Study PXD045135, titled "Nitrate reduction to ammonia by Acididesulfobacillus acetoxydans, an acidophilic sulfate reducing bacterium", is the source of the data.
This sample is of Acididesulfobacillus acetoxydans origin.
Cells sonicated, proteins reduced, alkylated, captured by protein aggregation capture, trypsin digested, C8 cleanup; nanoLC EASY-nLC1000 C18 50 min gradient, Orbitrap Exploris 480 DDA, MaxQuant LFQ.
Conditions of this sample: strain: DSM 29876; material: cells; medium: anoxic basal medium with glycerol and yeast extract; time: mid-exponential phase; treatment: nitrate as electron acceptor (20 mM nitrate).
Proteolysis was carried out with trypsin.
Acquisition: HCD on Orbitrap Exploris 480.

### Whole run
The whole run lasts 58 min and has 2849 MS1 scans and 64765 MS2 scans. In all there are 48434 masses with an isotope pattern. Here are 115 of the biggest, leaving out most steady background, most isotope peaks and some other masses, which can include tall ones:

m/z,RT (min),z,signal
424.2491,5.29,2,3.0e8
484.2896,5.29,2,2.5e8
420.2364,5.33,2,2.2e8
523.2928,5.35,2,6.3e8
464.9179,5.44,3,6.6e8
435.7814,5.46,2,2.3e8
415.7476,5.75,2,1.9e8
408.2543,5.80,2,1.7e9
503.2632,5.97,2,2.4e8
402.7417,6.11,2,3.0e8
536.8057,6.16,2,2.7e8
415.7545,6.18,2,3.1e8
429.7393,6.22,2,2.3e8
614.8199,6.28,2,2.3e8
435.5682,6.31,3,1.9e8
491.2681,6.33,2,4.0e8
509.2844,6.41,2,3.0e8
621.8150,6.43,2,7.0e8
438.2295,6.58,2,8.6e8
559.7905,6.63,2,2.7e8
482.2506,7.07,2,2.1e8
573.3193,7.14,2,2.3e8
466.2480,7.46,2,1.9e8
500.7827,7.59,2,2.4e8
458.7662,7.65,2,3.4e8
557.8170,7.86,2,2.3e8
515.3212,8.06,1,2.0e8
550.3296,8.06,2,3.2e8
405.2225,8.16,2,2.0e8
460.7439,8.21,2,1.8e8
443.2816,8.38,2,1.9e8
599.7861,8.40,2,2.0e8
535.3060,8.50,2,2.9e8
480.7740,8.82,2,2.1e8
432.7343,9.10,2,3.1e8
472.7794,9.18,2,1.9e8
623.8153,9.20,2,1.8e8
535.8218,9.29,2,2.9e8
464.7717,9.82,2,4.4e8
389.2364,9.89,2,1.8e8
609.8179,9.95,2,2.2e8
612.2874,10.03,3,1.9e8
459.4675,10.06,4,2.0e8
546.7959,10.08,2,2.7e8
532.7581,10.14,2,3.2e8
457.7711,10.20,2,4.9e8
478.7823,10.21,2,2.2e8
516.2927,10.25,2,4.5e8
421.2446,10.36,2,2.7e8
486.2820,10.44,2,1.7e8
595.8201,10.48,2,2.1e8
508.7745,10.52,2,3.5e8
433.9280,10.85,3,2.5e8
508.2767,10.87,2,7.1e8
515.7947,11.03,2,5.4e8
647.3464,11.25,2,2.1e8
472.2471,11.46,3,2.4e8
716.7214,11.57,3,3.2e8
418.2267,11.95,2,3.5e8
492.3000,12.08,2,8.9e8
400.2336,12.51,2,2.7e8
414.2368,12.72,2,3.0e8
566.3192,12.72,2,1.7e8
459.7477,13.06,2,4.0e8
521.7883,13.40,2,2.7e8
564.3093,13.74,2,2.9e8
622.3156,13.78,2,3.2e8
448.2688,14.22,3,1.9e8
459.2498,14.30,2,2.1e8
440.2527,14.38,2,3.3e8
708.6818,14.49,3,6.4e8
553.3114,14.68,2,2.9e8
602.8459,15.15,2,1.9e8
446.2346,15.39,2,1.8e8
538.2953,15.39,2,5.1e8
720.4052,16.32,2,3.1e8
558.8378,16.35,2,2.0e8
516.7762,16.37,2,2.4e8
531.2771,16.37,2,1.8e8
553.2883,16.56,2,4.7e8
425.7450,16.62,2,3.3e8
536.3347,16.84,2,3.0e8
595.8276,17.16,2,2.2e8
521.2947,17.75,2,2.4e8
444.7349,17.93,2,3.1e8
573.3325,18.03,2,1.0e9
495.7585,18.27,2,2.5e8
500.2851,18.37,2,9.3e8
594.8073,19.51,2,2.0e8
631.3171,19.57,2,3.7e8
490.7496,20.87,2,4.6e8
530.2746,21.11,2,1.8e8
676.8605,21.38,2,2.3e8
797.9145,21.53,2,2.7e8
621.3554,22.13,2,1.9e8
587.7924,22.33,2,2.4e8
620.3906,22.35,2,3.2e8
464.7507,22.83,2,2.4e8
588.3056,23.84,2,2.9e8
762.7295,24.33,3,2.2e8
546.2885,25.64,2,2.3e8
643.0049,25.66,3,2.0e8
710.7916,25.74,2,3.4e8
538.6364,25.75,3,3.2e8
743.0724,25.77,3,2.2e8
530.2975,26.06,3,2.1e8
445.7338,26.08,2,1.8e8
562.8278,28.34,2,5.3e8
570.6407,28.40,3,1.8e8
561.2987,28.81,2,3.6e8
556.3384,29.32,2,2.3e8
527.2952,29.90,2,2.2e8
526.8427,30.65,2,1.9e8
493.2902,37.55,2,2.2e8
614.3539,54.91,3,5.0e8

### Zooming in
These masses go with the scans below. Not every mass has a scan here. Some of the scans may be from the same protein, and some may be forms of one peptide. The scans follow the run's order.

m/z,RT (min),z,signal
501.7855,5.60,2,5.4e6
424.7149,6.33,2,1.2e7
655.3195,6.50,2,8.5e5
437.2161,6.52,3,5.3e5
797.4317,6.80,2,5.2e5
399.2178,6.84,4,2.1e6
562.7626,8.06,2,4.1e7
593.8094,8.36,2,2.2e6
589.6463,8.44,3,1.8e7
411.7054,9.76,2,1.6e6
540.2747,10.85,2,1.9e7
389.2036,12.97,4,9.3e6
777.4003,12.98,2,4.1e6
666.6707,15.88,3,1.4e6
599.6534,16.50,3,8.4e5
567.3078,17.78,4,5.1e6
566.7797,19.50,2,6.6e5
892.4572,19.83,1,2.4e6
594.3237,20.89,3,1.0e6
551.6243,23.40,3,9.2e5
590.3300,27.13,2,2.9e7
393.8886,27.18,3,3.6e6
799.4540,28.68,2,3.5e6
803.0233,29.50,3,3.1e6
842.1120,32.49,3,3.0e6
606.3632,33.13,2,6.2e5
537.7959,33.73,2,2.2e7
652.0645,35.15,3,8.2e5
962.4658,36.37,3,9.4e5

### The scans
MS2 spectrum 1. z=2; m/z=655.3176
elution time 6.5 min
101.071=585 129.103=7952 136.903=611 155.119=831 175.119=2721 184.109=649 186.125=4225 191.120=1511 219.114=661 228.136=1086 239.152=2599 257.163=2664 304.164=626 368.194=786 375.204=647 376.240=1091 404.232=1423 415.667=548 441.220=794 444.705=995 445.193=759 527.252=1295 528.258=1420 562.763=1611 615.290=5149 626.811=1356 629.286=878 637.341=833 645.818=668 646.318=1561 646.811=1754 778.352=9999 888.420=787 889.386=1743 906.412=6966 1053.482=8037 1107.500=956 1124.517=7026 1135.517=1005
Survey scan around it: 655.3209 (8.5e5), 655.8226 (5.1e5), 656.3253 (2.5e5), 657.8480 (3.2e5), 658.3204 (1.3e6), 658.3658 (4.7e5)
Possible peptides:
1) GKAFQYSSHER (confidence 0.90)
Source protein: PrkA serine protein kinase C-terminal domain (DEACI_1900, A0A8S0XBH5)
Peak identities: 101.071 -> Imm-Q, 175.119 -> y1+, 186.125 -> b2+, 191.120 -> int(AF-CO), 219.114 -> int(AF), 239.152 -> b3-H2O+, 257.163 -> b3+, 304.164 -> y2+, 404.232 -> b4+, 441.220 -> y3+, 444.705 -> y7-H2O++, 445.193 -> y7-NH3++, 528.258 -> y4+, 562.763 -> y9++, 615.290 -> y5+, 626.811 -> y10++, 646.318 -> p-H2O++, 646.811 -> p-NH3++, 778.352 -> y6+, 889.386 -> y7-NH3+, 906.412 -> y7+, 1053.482 -> y8+, 1107.500 -> y9-NH3+, 1124.517 -> y9+, 1135.517 -> b10+

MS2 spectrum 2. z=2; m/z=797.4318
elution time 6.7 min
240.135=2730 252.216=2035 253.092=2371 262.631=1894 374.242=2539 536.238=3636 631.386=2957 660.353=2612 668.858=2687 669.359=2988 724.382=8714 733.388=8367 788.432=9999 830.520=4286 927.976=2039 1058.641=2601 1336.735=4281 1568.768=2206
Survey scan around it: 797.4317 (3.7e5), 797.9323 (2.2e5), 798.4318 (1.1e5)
Possible peptides:
1) KEYDEVAKKEVQK (confidence 0.99)
Source protein: PrkA serine protein kinase C-terminal domain (DEACI_1900, A0A8S0XBH5)
Peak identities: 240.135 -> b2-H2O+, 374.242 -> y3+, 536.238 -> b4+, 631.386 -> y5+, 660.353 -> b11++, 668.858 -> y11++, 669.359 -> y11++ 13C, 724.382 -> b12++, 733.388 -> y12++, 788.432 -> p-H2O++, 830.520 -> y7+, 1058.641 -> y9+, 1336.735 -> y11+

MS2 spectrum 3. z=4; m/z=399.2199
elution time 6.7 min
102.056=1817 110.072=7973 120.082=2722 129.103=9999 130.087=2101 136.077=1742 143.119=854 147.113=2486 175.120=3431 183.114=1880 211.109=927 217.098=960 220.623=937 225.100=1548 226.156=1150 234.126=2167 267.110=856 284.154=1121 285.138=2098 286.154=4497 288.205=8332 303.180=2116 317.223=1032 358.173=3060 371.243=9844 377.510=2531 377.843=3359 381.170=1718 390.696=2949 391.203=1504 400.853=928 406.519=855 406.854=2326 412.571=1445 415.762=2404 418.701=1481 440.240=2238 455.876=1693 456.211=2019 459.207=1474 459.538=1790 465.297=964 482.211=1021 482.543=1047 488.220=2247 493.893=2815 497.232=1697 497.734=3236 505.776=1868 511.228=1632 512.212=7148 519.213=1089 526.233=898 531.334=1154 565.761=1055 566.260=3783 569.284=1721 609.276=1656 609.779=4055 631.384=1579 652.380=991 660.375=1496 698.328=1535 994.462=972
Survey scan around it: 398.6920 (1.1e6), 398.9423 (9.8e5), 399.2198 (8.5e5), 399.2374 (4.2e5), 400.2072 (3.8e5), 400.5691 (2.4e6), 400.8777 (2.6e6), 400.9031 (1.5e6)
Possible peptides:
1) KEYDEVAKKEVQK (confidence 0.90)
Source protein: PrkA serine protein kinase C-terminal domain (DEACI_1900, A0A8S0XBH5)
Peak identities: 102.056 -> Imm-E, 129.103 -> y1-H2O+, 130.087 -> y1-NH3+, 136.077 -> Imm-Y, 147.113 -> y1+, 211.109 -> b3++, 371.243 -> y6-H2O++, 415.762 -> y7++, 465.297 -> y8++, 519.213 -> b4-NH3+, 631.384 -> y5+
Further peaks fit a co-eluting peptide: LNFSHGTHEEHGAR (4+, m/z 398.69): 175.120 -> y1+, 303.180 -> y3+, 440.240 -> y4+, 569.284 -> y5+, 698.328 -> y6+

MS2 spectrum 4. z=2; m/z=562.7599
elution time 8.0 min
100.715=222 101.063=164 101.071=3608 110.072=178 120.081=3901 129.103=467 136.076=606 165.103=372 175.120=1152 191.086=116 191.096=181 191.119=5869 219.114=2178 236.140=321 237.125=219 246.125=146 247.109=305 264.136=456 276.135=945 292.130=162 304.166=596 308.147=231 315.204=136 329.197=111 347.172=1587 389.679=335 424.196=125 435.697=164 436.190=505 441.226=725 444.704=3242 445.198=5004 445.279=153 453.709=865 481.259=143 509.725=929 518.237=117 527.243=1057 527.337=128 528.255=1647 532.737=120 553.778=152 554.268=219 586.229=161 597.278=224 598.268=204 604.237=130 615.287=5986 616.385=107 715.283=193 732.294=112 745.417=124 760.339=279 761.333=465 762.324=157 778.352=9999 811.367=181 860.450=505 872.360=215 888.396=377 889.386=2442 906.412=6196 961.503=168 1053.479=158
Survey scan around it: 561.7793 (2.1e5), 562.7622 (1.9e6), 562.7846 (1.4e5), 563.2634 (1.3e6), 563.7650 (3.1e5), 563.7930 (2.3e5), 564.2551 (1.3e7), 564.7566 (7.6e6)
Against scan 1, the neutral mass is about 185.12 Da lighter. Recurring here: scan 1's y1+, y2+, y3+, y4+, y5+, y6+, y7+ and y8+. Moved by the same mass: scan 1's b4+ to 219.114 (b2+ here).
Possible peptides:
1) AFQYSSHER (confidence 0.99)
Source protein: PrkA serine protein kinase C-terminal domain (DEACI_1900, A0A8S0XBH5)
Peak identities: 101.071 -> Imm-Q, 110.072 -> Imm-H, 120.081 -> Imm-F, 136.076 -> Imm-Y, 175.120 -> y1+, 191.119 -> a2+, 219.114 -> b2+, 264.136 -> int(QY-CO), 276.135 -> int(FQ), 292.130 -> int(QY), 304.166 -> y2+, 308.147 -> y5++, 347.172 -> b3+, 389.679 -> y6++, 424.196 -> y3-NH3+, 441.226 -> y3+, 444.704 -> y7-H2O++, 445.198 -> y7-NH3++, 453.709 -> y7++, 518.237 -> y8-H2O++, 527.243 -> y8++, 528.255 -> y4+, 615.287 -> y5+, 760.339 -> y6-H2O+, 778.352 -> y6+, 888.396 -> y7-H2O+, 889.386 -> y7-NH3+, 906.412 -> y7+, 1053.479 -> y8+

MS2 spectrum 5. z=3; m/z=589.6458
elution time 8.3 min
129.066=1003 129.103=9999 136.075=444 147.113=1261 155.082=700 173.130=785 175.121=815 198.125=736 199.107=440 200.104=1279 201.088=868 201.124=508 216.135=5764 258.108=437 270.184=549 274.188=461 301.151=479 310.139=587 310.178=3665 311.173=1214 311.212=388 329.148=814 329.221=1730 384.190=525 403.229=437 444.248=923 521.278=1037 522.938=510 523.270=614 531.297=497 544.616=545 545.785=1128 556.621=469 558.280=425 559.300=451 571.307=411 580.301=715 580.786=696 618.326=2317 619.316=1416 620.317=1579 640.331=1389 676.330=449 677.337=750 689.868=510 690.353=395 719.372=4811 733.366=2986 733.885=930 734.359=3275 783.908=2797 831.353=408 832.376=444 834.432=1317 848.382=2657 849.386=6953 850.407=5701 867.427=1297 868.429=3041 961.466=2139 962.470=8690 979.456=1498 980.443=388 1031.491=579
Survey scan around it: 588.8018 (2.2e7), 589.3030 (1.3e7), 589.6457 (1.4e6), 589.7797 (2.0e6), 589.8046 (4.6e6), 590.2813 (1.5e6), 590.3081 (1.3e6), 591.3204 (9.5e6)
Possible peptides:
1) VTTSVTHPDQEQLRR (confidence 0.90)
Source protein: PrkA serine protein kinase C-terminal domain (DEACI_1900, A0A8S0XBH5)
Peak identities: 173.130 -> a2+, 175.121 -> y1+, 201.124 -> b2+, 521.278 -> y8++, 522.938 -> y13+++, 523.270 -> y13+++ 13C, 556.621 -> y14+++, 571.307 -> b6-H2O+, 640.331 -> y10++, 689.868 -> y11++, 783.908 -> y13++, 834.432 -> y14++
Further peaks fit a co-eluting peptide: SKIDGGPPDYK (2+, m/z 588.80): 147.113 -> y1+, 216.135 -> b2+, 310.178 -> y2+, 329.221 -> b3+, 444.248 -> b4+, 619.316 -> y5+, 676.330 -> y6+, 848.382 -> y8+, 867.427 -> b9+, 961.466 -> y9+

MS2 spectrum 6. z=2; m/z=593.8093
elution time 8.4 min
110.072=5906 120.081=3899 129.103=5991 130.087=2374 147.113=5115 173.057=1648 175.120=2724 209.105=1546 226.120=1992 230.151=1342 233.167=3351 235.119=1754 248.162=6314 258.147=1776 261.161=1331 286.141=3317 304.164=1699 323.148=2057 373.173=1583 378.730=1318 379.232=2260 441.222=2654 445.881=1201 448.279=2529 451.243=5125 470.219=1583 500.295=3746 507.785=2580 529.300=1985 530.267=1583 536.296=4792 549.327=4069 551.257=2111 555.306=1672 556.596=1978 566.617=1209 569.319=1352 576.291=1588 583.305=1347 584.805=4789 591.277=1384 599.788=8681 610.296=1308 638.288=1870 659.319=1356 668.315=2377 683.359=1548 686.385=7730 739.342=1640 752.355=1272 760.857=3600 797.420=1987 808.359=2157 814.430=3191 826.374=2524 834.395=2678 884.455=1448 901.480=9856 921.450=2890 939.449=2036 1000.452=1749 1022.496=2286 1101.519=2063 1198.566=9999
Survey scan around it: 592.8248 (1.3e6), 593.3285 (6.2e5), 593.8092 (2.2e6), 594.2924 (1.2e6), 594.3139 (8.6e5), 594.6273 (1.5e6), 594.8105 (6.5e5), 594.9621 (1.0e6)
Possible peptides:
1) DGLSQHTSITK (confidence 0.99)
Source protein: PrkA serine protein kinase C-terminal domain (DEACI_1900, A0A8S0XBH5)
Peak identities: 110.072 -> Imm-H, 129.103 -> y1-H2O+, 130.087 -> y1-NH3+, 147.113 -> y1+, 173.057 -> b2+, 230.151 -> y2-H2O+, 248.162 -> y2+, 258.147 -> a3+, 286.141 -> b3+, 373.173 -> b4+, 448.279 -> y4+, 451.243 -> y8++, 507.785 -> y9++, 536.296 -> y10++, 549.327 -> y5+, 584.805 -> p-H2O++, 610.296 -> a6+, 638.288 -> b6+, 686.385 -> y6+, 739.342 -> b7+, 797.420 -> y7-NH3+, 808.359 -> b8-H2O+, 826.374 -> b8+, 884.455 -> y8-NH3+, 901.480 -> y8+, 921.450 -> b9-H2O+, 939.449 -> b9+, 1022.496 -> b10-H2O+
Further peaks fit a co-eluting peptide: LFNAHPTGEMNKHER (3+, m/z 594.29): 175.120 -> y1+, 261.161 -> b2+, 304.164 -> y2+, 441.222 -> y3+, 569.319 -> y4+, 583.305 -> b5+, 683.359 -> y5+, 1101.519 -> y9+, 1198.566 -> y10+

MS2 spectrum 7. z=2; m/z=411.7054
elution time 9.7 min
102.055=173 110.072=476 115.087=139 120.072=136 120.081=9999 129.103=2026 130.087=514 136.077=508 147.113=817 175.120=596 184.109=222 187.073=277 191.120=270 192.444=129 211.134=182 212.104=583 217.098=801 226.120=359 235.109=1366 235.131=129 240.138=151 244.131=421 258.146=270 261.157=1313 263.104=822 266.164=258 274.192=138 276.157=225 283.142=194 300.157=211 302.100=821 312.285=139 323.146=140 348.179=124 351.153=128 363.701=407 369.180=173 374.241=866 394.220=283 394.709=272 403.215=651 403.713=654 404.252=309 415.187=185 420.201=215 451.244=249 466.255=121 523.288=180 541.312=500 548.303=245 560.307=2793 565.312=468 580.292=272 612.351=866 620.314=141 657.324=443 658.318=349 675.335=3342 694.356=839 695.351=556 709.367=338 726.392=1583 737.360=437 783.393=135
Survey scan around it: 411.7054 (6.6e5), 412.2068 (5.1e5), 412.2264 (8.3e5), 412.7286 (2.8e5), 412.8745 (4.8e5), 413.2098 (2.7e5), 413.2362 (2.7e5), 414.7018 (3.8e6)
Possible peptides:
1) FDGELNK (confidence 0.98)
Source protein: PrkA serine protein kinase C-terminal domain (DEACI_1900, A0A8S0XBH5)
Peak identities: 102.055 -> Imm-E, 120.081 -> Imm-F, 129.103 -> y1-H2O+, 130.087 -> y1-NH3+, 147.113 -> y1+, 187.073 -> int(GE), 235.109 -> a2+, 244.131 -> y2-NH3+, 261.157 -> y2+, 263.104 -> b2+, 300.157 -> int(GEL), 302.100 -> int(DGE), 374.241 -> y3+, 415.187 -> int(DGEL), 560.307 -> y5+, 657.324 -> y6-H2O+, 675.335 -> y6+

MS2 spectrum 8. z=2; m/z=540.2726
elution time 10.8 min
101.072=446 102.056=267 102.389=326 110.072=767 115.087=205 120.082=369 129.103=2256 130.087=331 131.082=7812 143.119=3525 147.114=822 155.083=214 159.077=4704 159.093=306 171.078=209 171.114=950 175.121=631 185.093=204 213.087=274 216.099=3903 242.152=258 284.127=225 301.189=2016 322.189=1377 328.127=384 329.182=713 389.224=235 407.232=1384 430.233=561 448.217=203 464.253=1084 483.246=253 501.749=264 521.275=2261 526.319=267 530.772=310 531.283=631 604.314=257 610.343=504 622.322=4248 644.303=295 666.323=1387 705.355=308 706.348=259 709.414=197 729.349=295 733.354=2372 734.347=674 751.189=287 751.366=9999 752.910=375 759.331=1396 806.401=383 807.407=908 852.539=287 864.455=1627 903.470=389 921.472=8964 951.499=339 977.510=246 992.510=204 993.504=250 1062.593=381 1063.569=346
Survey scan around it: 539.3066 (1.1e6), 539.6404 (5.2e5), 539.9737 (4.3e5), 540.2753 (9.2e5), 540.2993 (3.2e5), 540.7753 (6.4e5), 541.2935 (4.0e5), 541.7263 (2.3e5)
Possible peptides:
1) SAGIETGGPYK (confidence 0.99)
Source protein: PrkA serine protein kinase C-terminal domain (DEACI_1900, A0A8S0XBH5)
Peak identities: 102.056 -> Imm-E, 129.103 -> y1-H2O+, 130.087 -> y1-NH3+, 131.082 -> a2+, 143.119 -> int(GI-CO), 147.114 -> y1+, 155.083 -> int(GP), 159.077 -> b2+, 171.114 -> int(GI), 216.099 -> b3+, 242.152 -> int(AGI), 301.189 -> a4+, 329.182 -> b4+, 407.232 -> y3+, 464.253 -> y4+, 521.275 -> y5+, 604.314 -> y6-H2O+, 622.322 -> y6+, 733.354 -> y7-H2O+, 751.366 -> y7+, 864.455 -> y8+, 903.470 -> y9-H2O+, 921.472 -> y9+, 992.510 -> y10+

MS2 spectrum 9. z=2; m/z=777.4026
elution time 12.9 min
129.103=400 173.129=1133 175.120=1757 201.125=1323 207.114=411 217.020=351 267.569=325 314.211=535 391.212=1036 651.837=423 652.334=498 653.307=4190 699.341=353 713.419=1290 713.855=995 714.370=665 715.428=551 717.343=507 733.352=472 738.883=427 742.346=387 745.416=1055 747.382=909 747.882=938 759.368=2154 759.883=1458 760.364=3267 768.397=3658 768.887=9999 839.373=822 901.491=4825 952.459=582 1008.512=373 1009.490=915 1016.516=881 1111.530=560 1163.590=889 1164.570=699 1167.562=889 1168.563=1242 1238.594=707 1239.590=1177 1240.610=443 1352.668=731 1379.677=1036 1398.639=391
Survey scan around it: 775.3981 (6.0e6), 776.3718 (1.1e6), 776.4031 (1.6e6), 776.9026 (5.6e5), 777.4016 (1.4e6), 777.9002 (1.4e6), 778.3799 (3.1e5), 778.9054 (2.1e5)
Possible peptides:
1) AYRFDGELNKANR (confidence 0.99)
Source protein: PrkA serine protein kinase C-terminal domain (DEACI_1900, A0A8S0XBH5)
Peak identities: 175.120 -> y1+, 207.114 -> a2+, 391.212 -> b3+, 651.837 -> y11-NH3++, 652.334 -> y11-NH3++ 13C, 653.307 -> b5+, 715.428 -> y6+, 768.397 -> p-H2O++, 768.887 -> p-NH3++, 839.373 -> b7+, 901.491 -> y8+, 952.459 -> b8+, 1016.516 -> y9+, 1163.590 -> y10+, 1379.677 -> b12+

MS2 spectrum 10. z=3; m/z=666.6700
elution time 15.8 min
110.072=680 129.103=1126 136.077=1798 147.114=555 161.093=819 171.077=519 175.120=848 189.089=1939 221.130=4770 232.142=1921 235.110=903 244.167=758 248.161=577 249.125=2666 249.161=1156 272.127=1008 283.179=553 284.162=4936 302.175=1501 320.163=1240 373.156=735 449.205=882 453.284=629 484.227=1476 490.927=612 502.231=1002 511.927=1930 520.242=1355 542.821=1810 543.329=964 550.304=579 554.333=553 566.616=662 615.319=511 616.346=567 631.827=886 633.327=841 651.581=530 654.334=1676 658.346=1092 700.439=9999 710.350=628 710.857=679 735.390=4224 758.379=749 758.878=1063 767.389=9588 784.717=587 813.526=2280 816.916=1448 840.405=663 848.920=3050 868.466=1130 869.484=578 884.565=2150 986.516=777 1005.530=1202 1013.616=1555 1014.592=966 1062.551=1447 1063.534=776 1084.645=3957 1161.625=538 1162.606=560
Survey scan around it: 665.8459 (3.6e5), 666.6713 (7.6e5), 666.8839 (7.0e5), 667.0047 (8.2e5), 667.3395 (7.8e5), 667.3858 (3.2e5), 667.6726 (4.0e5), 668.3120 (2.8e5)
Possible peptides:
1) STIYPQM(+15.99)VGHTIAVHDGR (confidence 0.99)
Source protein: Small ribosomal subunit protein uS19 (rpsS, A0A8S0Y1Z7)
Peak identities: 110.072 -> Imm-H, 136.077 -> Imm-Y, 161.093 -> a2+, 171.077 -> b2-H2O+, 175.120 -> y1+, 189.089 -> b2+, 232.142 -> y2+, 284.162 -> b3-H2O+, 302.175 -> b3+, 373.156 -> int(PQM(+15.99)), 484.227 -> y4+, 654.334 -> y6+, 710.350 -> y13-NH3++, 710.857 -> y13-NH3++ 13C, 735.390 -> y14-CH4SO++, 758.379 -> y14-H2O++, 758.878 -> y14-NH3++, 767.389 -> y14++, 840.405 -> y15-NH3++, 848.920 -> y15++, 868.466 -> y8+, 1005.530 -> y9+, 1062.551 -> y10+, 1161.625 -> y11+
Further peaks fit a co-eluting peptide: TFAEALPGKVATK (2+, m/z 666.88): 147.114 -> y1+, 248.161 -> y2+, 249.125 -> b2+, 320.163 -> b3+, 449.205 -> b4+, 520.242 -> b5+, 633.327 -> b6+, 700.439 -> y7+, 813.526 -> y8+, 884.565 -> y9+, 1084.645 -> y11+

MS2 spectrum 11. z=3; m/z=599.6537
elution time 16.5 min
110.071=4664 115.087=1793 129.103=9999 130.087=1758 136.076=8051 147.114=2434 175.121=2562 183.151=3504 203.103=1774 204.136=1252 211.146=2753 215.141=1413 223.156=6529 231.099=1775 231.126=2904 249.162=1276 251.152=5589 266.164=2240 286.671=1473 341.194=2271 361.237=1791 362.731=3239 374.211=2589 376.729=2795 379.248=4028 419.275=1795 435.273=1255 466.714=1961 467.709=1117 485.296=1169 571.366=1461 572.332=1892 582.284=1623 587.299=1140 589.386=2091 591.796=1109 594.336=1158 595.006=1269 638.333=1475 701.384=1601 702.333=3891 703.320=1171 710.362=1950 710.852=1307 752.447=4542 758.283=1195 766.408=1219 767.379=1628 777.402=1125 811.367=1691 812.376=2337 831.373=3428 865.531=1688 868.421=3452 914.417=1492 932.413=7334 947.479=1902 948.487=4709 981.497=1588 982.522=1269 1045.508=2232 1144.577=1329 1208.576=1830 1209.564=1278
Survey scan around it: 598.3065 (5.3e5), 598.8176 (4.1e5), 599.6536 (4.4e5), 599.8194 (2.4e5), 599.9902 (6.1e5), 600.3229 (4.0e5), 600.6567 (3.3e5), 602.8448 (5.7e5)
Possible peptides:
1) KHIPIYLTEDM(+15.99)VGHK (confidence 0.99)
Source protein: Small ribosomal subunit protein uS19 (rpsS, A0A8S0Y1Z7)
Peak identities: 110.071 -> Imm-H, 129.103 -> y1-H2O+, 130.087 -> y1-NH3+, 136.076 -> Imm-Y, 147.114 -> y1+, 183.151 -> int(IP-CO), 203.103 -> int(TE-CO), 211.146 -> int(IP), 215.141 -> int(LT), 223.156 -> int(HI-CO), 231.099 -> int(TE), 251.152 -> int(HI), 266.164 -> b2+, 341.194 -> y3+, 361.237 -> b3-H2O+, 374.211 -> int(PIY), 376.729 -> b6++, 379.248 -> b3+, 466.714 -> y8++, 571.366 -> b5-H2O+, 587.299 -> y5+, 589.386 -> b5+, 638.333 -> y6-CH4SO+, 702.333 -> y6+, 752.447 -> b6+, 766.408 -> y13++, 767.379 -> y7-CH4SO+, 831.373 -> y7+, 865.531 -> b7+, 868.421 -> y8-CH4SO+, 914.417 -> y8-H2O+, 932.413 -> y8+, 1045.508 -> y9+, 1144.577 -> y10-CH4SO+, 1208.576 -> y10+

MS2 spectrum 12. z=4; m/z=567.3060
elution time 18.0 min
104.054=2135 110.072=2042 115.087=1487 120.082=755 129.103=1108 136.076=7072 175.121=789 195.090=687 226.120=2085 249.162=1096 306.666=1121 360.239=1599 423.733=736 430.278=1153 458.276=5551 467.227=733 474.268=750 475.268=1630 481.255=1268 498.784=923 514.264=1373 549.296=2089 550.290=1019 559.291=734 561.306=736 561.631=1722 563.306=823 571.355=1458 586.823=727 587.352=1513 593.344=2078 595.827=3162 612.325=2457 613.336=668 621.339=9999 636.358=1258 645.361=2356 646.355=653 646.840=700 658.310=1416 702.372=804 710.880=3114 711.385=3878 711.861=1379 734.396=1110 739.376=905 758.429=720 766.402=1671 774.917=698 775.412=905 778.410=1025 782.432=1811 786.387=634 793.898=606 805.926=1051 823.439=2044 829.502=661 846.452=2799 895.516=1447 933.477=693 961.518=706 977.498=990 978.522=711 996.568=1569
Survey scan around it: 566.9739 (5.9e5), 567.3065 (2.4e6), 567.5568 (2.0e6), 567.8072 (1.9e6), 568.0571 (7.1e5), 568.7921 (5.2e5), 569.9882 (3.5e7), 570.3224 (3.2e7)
Possible peptides:
1) RSTIYPQMVGHTIAVHDGRK (confidence 0.99)
Source protein: Small ribosomal subunit protein uS19 (rpsS, A0A8S0Y1Z7)
Peak identities: 104.054 -> Imm-M, 110.072 -> Imm-H, 129.103 -> y1-H2O+, 136.076 -> Imm-Y, 195.090 -> int(GH), 226.120 -> int(PQ), 306.666 -> y5++, 360.239 -> y3+, 423.733 -> b7++, 430.278 -> a4+, 458.276 -> b4+, 475.268 -> y4+, 498.784 -> y9++, 549.296 -> y15+++, 586.823 -> y11-H2O++, 593.344 -> a5+, 595.827 -> y11++, 612.325 -> y5+, 621.339 -> b5+, 636.358 -> y12-H2O++, 645.361 -> y12++, 702.372 -> y13-NH3++, 710.880 -> y13++, 711.385 -> y6+, 766.402 -> y14-NH3++, 774.917 -> y14++, 775.412 -> y14++ 13C, 778.410 -> b14++, 782.432 -> y7+, 823.439 -> y15++, 846.452 -> b7+, 895.516 -> y8+, 961.518 -> y17++, 977.498 -> b8+, 996.568 -> y9+
Further peaks fit a co-eluting peptide: REDLPQMNKLEVAR (3+, m/z 566.97): 175.121 -> y1+, 474.268 -> y4+, 514.264 -> b4+, 587.352 -> y5+, 739.376 -> b6+

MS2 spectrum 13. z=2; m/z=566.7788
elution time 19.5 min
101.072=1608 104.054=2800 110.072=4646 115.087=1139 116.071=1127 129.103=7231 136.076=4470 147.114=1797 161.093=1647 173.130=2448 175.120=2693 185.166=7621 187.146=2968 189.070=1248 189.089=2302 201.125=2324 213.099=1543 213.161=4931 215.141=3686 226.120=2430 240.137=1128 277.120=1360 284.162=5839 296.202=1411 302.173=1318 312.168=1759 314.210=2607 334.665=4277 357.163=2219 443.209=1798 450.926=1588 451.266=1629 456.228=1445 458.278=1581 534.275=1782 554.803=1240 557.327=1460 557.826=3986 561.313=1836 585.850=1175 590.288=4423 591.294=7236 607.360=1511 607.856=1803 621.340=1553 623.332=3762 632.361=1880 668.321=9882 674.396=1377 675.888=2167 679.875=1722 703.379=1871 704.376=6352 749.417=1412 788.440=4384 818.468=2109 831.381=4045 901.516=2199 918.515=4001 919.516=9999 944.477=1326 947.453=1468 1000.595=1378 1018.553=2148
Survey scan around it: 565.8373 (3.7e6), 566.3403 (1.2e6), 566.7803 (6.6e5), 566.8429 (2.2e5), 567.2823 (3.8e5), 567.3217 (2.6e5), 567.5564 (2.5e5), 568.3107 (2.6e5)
Against scan 10, the neutral mass is about 865.45 Da lighter. The peaks in common include that scan's b2+ and b3+. Moved by the same mass, divided by the ion's charge: that scan's y14++ to 334.665 (y6++ here).
Possible peptides:
1) STIYPQMVGH (confidence 0.99)
Source protein: Small ribosomal subunit protein uS19 (rpsS, A0A8S0Y1Z7)
Peak identities: 101.072 -> Imm-Q, 104.054 -> Imm-M, 110.072 -> Imm-H, 136.076 -> Imm-Y, 161.093 -> a2+, 189.089 -> b2+, 213.099 -> y2+, 284.162 -> b3-H2O+, 302.173 -> b3+, 312.168 -> y3+, 334.665 -> y6++, 357.163 -> int(PQM), 443.209 -> y4+, 456.228 -> int(PQMV), 668.321 -> y6+, 831.381 -> y7+, 944.477 -> y8+

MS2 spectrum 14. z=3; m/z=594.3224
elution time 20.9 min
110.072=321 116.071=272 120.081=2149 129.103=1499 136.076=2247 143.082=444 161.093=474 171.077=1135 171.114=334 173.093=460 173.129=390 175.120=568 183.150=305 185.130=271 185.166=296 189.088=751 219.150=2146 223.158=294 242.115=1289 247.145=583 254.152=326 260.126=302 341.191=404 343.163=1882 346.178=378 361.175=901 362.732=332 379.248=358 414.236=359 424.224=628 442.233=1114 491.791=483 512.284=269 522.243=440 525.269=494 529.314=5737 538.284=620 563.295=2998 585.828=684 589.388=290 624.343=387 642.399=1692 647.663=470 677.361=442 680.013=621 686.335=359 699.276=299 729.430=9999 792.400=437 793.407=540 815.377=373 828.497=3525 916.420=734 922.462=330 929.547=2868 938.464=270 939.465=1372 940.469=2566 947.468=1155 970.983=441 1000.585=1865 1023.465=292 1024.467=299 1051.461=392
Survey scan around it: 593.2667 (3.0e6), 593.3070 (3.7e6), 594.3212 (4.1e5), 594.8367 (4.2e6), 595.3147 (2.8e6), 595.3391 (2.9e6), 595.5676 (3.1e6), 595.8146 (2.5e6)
Relative to scan 11, this peptide measures about 15.99 Da lighter. Shared peaks include that scan's b3+, b5+ and y3+. Shifted by that mass: that scan's y6+ to 686.335, y7+ to 815.377, y8+ to 916.420.
Possible peptides:
1) KHIPIYLTEDMVGHK (confidence 0.90)
Source protein: Small ribosomal subunit protein uS19 (rpsS, A0A8S0Y1Z7)
Peak identities: 110.072 -> Imm-H, 129.103 -> y1-H2O+, 136.076 -> Imm-Y, 341.191 -> y3+, 379.248 -> b3+, 589.388 -> b5+, 686.335 -> y6+, 815.377 -> y7+, 916.420 -> y8+
Further peaks fit a co-eluting peptide: STATVSLPLSGR (2+, m/z 594.84): 175.120 -> y1+, 189.088 -> b2+, 260.126 -> b3+, 361.175 -> b4+, 529.314 -> y5+, 642.399 -> y6+, 729.430 -> y7+, 828.497 -> y8+, 929.547 -> y9+, 1000.585 -> y10+

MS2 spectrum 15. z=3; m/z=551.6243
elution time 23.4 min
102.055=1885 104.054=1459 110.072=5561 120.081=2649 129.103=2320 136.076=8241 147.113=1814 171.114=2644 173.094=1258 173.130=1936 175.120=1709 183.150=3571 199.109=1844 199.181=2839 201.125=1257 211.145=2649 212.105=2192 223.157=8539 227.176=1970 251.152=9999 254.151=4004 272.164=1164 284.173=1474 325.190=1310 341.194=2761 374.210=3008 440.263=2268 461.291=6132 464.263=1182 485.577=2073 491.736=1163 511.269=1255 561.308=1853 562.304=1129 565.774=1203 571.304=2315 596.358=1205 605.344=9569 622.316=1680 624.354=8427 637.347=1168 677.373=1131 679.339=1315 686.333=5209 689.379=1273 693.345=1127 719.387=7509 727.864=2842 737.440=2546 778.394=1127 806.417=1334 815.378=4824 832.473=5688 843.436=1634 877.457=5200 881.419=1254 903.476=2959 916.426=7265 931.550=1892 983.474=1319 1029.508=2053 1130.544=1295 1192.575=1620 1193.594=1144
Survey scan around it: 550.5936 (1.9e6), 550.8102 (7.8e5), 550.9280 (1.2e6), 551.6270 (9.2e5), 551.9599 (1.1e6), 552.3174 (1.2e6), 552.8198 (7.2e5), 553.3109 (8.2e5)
Against scan 14, the neutral mass is about 128.09 Da lighter. Recurring here: that scan's y3+, y6+, y7+ and y8+. Shifted by that mass: that scan's b3+ to 251.152 (b2+ here), b5+ to 461.291 (b4+ here).
Possible peptides:
1) HIPIYLTEDMVGHK (confidence 0.99)
Source protein: Small ribosomal subunit protein uS19 (rpsS, A0A8S0Y1Z7)
Peak identities: 102.055 -> Imm-E, 104.054 -> Imm-M, 110.072 -> Imm-H, 129.103 -> y1-H2O+, 136.076 -> Imm-Y, 147.113 -> y1+, 183.150 -> int(IP-CO), 211.145 -> int(IP), 223.157 -> a2+, 251.152 -> b2+, 284.173 -> y2+, 341.194 -> y3+, 374.210 -> int(PIY), 440.263 -> y4+, 461.291 -> b4+, 571.304 -> y5+, 596.358 -> a5+, 624.354 -> b5+, 686.333 -> y6+, 693.345 -> y12-NH3++, 737.440 -> b6+, 815.378 -> y7+, 916.426 -> y8+, 1029.508 -> y9+, 1192.575 -> y10+
Further peaks fit a co-eluting peptide: LLAENVAFAR (2+, m/z 552.32): 175.120 -> y1+, 227.176 -> b2+, 464.263 -> y4+, 677.373 -> y6+, 806.417 -> y7+, 877.457 -> y8+

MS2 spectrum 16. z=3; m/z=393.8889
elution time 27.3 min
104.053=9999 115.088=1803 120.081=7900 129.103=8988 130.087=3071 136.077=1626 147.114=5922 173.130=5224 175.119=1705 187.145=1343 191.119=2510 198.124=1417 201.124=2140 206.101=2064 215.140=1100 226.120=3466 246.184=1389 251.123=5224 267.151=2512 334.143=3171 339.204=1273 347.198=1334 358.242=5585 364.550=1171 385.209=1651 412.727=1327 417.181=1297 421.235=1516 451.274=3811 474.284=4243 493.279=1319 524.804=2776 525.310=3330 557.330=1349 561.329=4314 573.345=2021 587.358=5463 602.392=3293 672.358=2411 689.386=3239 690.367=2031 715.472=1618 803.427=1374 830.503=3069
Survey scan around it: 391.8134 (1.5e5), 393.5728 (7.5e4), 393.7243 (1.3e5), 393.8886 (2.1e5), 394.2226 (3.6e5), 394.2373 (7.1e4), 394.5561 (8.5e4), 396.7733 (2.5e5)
Possible peptides:
1) MFADLKDIVK (confidence 0.99)
Source protein: PrkA serine protein kinase C-terminal domain (DEACI_1900, A0A8S0XBH5)
Peak identities: 104.053 -> Imm-M, 120.081 -> Imm-F, 129.103 -> y1-H2O+, 130.087 -> y1-NH3+, 147.114 -> y1+, 246.184 -> y2+, 251.123 -> a2+, 334.143 -> int(FAD), 358.242 -> y6++, 451.274 -> y8++, 524.804 -> y9++, 525.310 -> y9++ 13C, 602.392 -> y5+, 715.472 -> y6+, 830.503 -> y7+

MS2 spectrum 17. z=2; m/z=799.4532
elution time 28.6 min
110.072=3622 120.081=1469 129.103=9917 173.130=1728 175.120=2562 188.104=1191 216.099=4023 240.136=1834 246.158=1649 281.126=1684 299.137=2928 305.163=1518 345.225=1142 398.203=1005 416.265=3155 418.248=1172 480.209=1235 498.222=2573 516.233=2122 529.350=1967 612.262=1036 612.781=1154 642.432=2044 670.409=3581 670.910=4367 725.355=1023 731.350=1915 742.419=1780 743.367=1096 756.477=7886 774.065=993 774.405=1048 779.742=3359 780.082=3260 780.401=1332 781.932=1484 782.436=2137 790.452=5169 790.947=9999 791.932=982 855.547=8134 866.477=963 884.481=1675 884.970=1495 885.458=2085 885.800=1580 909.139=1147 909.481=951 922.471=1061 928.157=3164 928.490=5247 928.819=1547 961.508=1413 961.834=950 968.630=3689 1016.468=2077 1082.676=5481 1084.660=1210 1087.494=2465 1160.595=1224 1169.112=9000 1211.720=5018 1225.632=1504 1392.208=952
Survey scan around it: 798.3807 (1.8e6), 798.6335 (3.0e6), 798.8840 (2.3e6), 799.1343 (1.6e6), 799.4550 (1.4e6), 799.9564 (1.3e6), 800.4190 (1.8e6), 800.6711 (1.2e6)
Possible peptides:
1) EEKENLVNLIAVAR (confidence 0.99)
Source protein: PrkA serine protein kinase C-terminal domain (DEACI_1900, A0A8S0XBH5)
Peak identities: 175.120 -> y1+, 246.158 -> y2+, 345.225 -> y3+, 416.265 -> y4+, 498.222 -> b4-H2O+, 516.233 -> b4+, 529.350 -> y5+, 612.262 -> b5-H2O+, 642.432 -> y6+, 670.409 -> y12++, 670.910 -> y12++ 13C, 725.355 -> b6-H2O+, 743.367 -> b6+, 756.477 -> y7+, 790.452 -> p-H2O++, 790.947 -> p-NH3++, 855.547 -> y8+, 968.630 -> y9+, 1082.676 -> y10+, 1211.720 -> y11+

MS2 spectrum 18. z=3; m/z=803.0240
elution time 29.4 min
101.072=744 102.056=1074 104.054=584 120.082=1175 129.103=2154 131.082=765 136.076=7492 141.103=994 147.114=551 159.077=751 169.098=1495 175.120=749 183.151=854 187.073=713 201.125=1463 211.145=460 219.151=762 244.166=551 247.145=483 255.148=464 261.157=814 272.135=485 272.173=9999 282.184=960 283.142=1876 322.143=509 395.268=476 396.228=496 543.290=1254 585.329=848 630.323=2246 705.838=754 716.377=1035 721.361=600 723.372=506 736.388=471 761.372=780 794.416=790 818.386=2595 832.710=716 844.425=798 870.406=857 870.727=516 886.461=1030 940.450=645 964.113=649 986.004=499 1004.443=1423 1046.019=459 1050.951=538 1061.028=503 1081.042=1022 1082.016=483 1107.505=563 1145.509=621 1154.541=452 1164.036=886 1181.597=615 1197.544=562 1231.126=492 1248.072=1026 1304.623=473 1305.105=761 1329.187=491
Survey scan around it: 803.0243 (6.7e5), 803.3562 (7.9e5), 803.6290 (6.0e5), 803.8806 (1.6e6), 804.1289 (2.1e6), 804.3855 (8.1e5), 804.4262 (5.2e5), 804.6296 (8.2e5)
Possible peptides:
1) DLKDLMQEGDEEGEGMSGVDPR (confidence 0.99)
Source protein: PrkA serine protein kinase C-terminal domain (DEACI_1900, A0A8S0XBH5)
Peak identities: 101.072 -> Imm-Q, 102.056 -> Imm-E, 104.054 -> Imm-M, 175.120 -> y1+, 201.125 -> a2+, 255.148 -> y2-NH3+, 272.173 -> y2+, 543.290 -> y5+, 585.329 -> b5+, 630.323 -> y6+, 716.377 -> b6+, 761.372 -> y7+, 818.386 -> y8+, 844.425 -> b7+, 1004.443 -> y10+, 1145.509 -> b10+

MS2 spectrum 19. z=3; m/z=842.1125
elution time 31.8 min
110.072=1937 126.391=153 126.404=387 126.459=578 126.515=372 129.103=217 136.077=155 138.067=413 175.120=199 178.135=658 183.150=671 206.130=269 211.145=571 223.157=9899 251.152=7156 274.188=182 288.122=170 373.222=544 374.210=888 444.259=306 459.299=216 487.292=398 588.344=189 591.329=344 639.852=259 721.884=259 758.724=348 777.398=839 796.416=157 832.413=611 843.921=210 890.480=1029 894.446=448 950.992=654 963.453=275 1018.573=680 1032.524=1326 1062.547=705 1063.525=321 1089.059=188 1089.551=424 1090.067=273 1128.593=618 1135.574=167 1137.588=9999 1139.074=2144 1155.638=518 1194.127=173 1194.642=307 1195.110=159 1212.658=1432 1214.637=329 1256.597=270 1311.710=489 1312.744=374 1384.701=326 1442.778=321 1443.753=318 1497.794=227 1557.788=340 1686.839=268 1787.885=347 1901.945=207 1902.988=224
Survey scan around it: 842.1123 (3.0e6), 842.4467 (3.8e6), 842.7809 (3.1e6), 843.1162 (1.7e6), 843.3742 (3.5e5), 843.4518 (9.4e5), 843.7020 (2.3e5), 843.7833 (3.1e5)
Against scan 15, the neutral mass is about 871.46 Da heavier. Recurring here: scan 15's b2+. Moved by the same mass: that scan's y1+ to 1018.573 (y9+ here), y2+ to 1155.638 (y10+ here), y3+ to 1212.658 (y11+ here), y4+ to 1311.710 (y12+ here), y5+ to 1442.778 (y13+ here).
Possible peptides:
1) HIPIYLTEDMVGHKLGEFAPTR (confidence 0.99)
Source protein: Small ribosomal subunit protein uS19 (rpsS, A0A8S0Y1Z7)
Peak identities: 110.072 -> Imm-H, 136.077 -> Imm-Y, 175.120 -> y1+, 183.150 -> int(IP-CO), 211.145 -> int(IP), 223.157 -> a2+, 251.152 -> b2+, 373.222 -> y3+, 374.210 -> int(PIY), 444.259 -> y4+, 487.292 -> int(IPIY), 588.344 -> int(PIYLT), 591.329 -> y5+, 721.884 -> y13++, 758.724 -> y20+++, 777.398 -> y7+, 843.921 -> y15++, 890.480 -> y8+, 894.446 -> y16++, 950.992 -> y17++, 1018.573 -> y9+, 1032.524 -> y18++, 1089.059 -> y19++, 1089.551 -> y19++ 13C, 1128.593 -> y20-H2O++, 1137.588 -> y20++, 1155.638 -> y10+, 1194.127 -> y21++, 1194.642 -> y11-H2O+, 1212.658 -> y11+, 1311.710 -> y12+, 1442.778 -> y13+, 1557.788 -> y14+, 1686.839 -> y15+, 1787.885 -> y16+

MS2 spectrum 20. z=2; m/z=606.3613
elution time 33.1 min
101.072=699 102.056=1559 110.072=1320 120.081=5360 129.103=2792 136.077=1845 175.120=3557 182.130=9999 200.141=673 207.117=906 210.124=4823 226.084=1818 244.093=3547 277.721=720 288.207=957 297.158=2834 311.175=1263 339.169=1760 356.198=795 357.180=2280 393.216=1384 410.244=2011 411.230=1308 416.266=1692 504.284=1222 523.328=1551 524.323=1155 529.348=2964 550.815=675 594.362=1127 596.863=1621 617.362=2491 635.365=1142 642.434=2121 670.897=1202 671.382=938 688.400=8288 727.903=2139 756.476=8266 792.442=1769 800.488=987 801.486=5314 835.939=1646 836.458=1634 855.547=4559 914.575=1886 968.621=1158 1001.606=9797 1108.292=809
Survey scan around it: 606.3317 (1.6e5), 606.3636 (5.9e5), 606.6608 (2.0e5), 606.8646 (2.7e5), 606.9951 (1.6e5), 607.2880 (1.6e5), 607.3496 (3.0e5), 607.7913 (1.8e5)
Against scan 17, this peptide measures about 386.18 Da lighter. Shared peaks include scan 17's y1+, y4+, y5+, y6+, y7+, y8+ and y9+. Shifted by that mass: scan 17's b6+ to 357.180 (b3+ here).
Possible peptides:
1) ENLVNLIAVAR (confidence 0.99)
Source protein: PrkA serine protein kinase C-terminal domain (DEACI_1900, A0A8S0XBH5)
Peak identities: 102.056 -> a1+, 175.120 -> y1+, 226.084 -> b2-H2O+, 244.093 -> b2+, 339.169 -> b3-H2O+, 357.180 -> b3+, 416.266 -> y4+, 529.348 -> y5+, 642.434 -> y6+, 756.476 -> y7+, 855.547 -> y8+, 968.621 -> y9+

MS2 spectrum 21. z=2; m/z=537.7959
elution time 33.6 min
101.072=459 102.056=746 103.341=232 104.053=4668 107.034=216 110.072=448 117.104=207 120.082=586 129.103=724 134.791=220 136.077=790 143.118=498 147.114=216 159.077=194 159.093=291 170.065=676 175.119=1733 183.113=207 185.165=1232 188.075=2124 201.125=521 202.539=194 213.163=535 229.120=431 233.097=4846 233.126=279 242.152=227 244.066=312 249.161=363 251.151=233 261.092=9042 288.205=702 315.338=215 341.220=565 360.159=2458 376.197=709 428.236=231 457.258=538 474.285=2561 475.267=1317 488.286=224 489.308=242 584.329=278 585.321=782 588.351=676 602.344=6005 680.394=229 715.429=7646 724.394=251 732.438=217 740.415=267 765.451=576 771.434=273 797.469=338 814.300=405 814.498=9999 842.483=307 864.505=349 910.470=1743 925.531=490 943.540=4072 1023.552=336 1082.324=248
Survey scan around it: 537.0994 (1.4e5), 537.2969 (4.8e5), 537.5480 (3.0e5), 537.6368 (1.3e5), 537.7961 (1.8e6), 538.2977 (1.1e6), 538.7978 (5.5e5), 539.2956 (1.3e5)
Possible peptides:
1) MEVIQWLR (confidence 0.99)
Source protein: PrkA serine protein kinase C-terminal domain (DEACI_1900, A0A8S0XBH5)
Peak identities: 101.072 -> Imm-Q, 102.056 -> Imm-E, 104.053 -> Imm-M, 159.093 -> Imm-W, 175.119 -> y1+, 185.165 -> int(VI-CO), 201.125 -> int(EV-CO), 213.163 -> int(VI), 229.120 -> int(EV), 233.097 -> a2+, 242.152 -> int(IQ), 261.092 -> b2+, 288.205 -> y2+, 341.220 -> int(VIQ), 360.159 -> b3+, 457.258 -> y3-NH3+, 474.285 -> y3+, 585.321 -> y4-NH3+, 602.344 -> y4+, 715.429 -> y5+, 797.469 -> y6-NH3+, 814.498 -> y6+, 925.531 -> y7-H2O+, 943.540 -> y7+

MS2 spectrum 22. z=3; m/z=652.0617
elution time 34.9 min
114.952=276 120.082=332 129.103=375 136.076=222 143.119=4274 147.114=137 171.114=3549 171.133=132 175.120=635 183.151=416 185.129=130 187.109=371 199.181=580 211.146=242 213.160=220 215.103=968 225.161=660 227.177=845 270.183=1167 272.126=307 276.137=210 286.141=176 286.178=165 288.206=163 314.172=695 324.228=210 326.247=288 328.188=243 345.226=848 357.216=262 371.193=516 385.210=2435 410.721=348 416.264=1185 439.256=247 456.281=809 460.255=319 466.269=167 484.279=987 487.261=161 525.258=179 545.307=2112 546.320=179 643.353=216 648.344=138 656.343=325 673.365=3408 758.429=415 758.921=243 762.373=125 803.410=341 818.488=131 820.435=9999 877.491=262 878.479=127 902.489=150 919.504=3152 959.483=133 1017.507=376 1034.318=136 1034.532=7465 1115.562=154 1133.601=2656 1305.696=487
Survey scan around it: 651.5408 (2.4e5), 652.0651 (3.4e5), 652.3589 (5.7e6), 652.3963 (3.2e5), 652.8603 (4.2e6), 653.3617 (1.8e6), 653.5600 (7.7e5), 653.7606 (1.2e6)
Possible peptides:
1) IIVLPIPYNLKVSEEVK (confidence 0.90)
Source protein: PrkA serine protein kinase C-terminal domain (DEACI_1900, A0A8S0XBH5)
Peak identities: 129.103 -> y1-H2O+, 136.076 -> Imm-Y, 147.114 -> y1+, 199.181 -> a2+, 227.177 -> b2+, 326.247 -> b3+, 357.216 -> y3-H2O+, 758.429 -> y13++
Further peaks fit a co-eluting peptide: GIVDVFQEAGLR (2+, m/z 652.36): 171.114 -> b2+, 175.120 -> y1+, 270.183 -> b3+, 288.206 -> y2+, 345.226 -> y3+, 385.210 -> b4+, 416.264 -> y4+, 484.279 -> b5+, 545.307 -> y5+, 673.365 -> y6+, 820.435 -> y7+, 919.504 -> y8+, 1034.532 -> y9+, 1133.601 -> y10+

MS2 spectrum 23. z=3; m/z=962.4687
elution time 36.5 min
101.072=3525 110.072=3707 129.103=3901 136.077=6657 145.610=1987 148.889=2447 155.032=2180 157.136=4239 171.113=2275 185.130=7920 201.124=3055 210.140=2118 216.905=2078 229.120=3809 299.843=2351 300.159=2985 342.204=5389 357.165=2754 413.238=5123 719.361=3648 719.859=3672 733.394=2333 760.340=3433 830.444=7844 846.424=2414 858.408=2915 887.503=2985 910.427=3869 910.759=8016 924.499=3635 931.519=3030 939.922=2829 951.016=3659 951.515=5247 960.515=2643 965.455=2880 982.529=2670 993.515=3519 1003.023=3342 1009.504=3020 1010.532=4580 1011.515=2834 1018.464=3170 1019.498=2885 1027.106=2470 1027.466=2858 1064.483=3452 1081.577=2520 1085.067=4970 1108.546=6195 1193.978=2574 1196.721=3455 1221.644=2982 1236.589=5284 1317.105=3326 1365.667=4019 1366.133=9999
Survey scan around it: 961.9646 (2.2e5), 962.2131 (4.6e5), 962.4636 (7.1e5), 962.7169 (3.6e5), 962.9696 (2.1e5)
Possible peptides: no confident match

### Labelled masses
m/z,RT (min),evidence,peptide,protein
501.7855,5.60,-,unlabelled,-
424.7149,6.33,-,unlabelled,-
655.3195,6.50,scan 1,GKAFQYSSHER,PrkA serine protein kinase C-terminal domain (A0A8S0XBH5)
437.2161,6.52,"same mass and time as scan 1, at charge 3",GKAFQYSSHER,PrkA serine protein kinase C-terminal domain (A0A8S0XBH5)
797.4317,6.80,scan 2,KEYDEVAKKEVQK,PrkA serine protein kinase C-terminal domain (A0A8S0XBH5)
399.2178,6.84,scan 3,KEYDEVAKKEVQK,PrkA serine protein kinase C-terminal domain (A0A8S0XBH5)
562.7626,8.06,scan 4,AFQYSSHER,PrkA serine protein kinase C-terminal domain (A0A8S0XBH5)
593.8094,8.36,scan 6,DGLSQHTSITK,PrkA serine protein kinase C-terminal domain (A0A8S0XBH5)
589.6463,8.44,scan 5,VTTSVTHPDQEQLRR,PrkA serine protein kinase C-terminal domain (A0A8S0XBH5)
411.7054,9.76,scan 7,FDGELNK,PrkA serine protein kinase C-terminal domain (A0A8S0XBH5)
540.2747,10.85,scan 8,SAGIETGGPYK,PrkA serine protein kinase C-terminal domain (A0A8S0XBH5)
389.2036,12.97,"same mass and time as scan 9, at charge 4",AYRFDGELNKANR,PrkA serine protein kinase C-terminal domain (A0A8S0XBH5)
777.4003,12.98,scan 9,AYRFDGELNKANR,PrkA serine protein kinase C-terminal domain (A0A8S0XBH5)
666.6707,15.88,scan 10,STIYPQM(+15.99)VGHTIAVHDGR,rpsS
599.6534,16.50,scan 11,KHIPIYLTEDM(+15.99)VGHK,rpsS
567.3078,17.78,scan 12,RSTIYPQMVGHTIAVHDGRK,rpsS
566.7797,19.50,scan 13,STIYPQMVGH,rpsS
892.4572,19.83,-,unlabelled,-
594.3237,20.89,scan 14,KHIPIYLTEDMVGHK,rpsS
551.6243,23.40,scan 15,HIPIYLTEDMVGHK,rpsS
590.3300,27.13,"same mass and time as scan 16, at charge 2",MFADLKDIVK,PrkA serine protein kinase C-terminal domain (A0A8S0XBH5)
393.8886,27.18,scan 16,MFADLKDIVK,PrkA serine protein kinase C-terminal domain (A0A8S0XBH5)
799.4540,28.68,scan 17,EEKENLVNLIAVAR,PrkA serine protein kinase C-terminal domain (A0A8S0XBH5)
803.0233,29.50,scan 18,DLKDLMQEGDEEGEGMSGVDPR,PrkA serine protein kinase C-terminal domain (A0A8S0XBH5)
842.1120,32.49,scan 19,HIPIYLTEDMVGHKLGEFAPTR,rpsS
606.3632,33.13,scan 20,ENLVNLIAVAR,PrkA serine protein kinase C-terminal domain (A0A8S0XBH5)
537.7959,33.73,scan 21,MEVIQWLR,PrkA serine protein kinase C-terminal domain (A0A8S0XBH5)
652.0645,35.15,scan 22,IIVLPIPYNLKVSEEVK,PrkA serine protein kinase C-terminal domain (A0A8S0XBH5)
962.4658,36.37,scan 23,unlabelled,-

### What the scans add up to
- Scans 1, 2, 3, 4, 5, 6, 7, 8, 9, 16, 17, 18, 20, 21 and 22: 14 peptides of PrkA serine protein kinase C-terminal domain (DEACI_1900, A0A8S0XBH5). These scans cover residues 1-8, 50-60, 236-248, 315-331, 393-414, 443-480, 558-568 and 577-601 of its 633 residues.
- Scans 10, 11, 12, 13, 14, 15 and 19: 6 peptides of Small ribosomal subunit protein uS19 (rpsS, A0A8S0Y1Z7). These scans cover residues 37-78 of its 93 residues.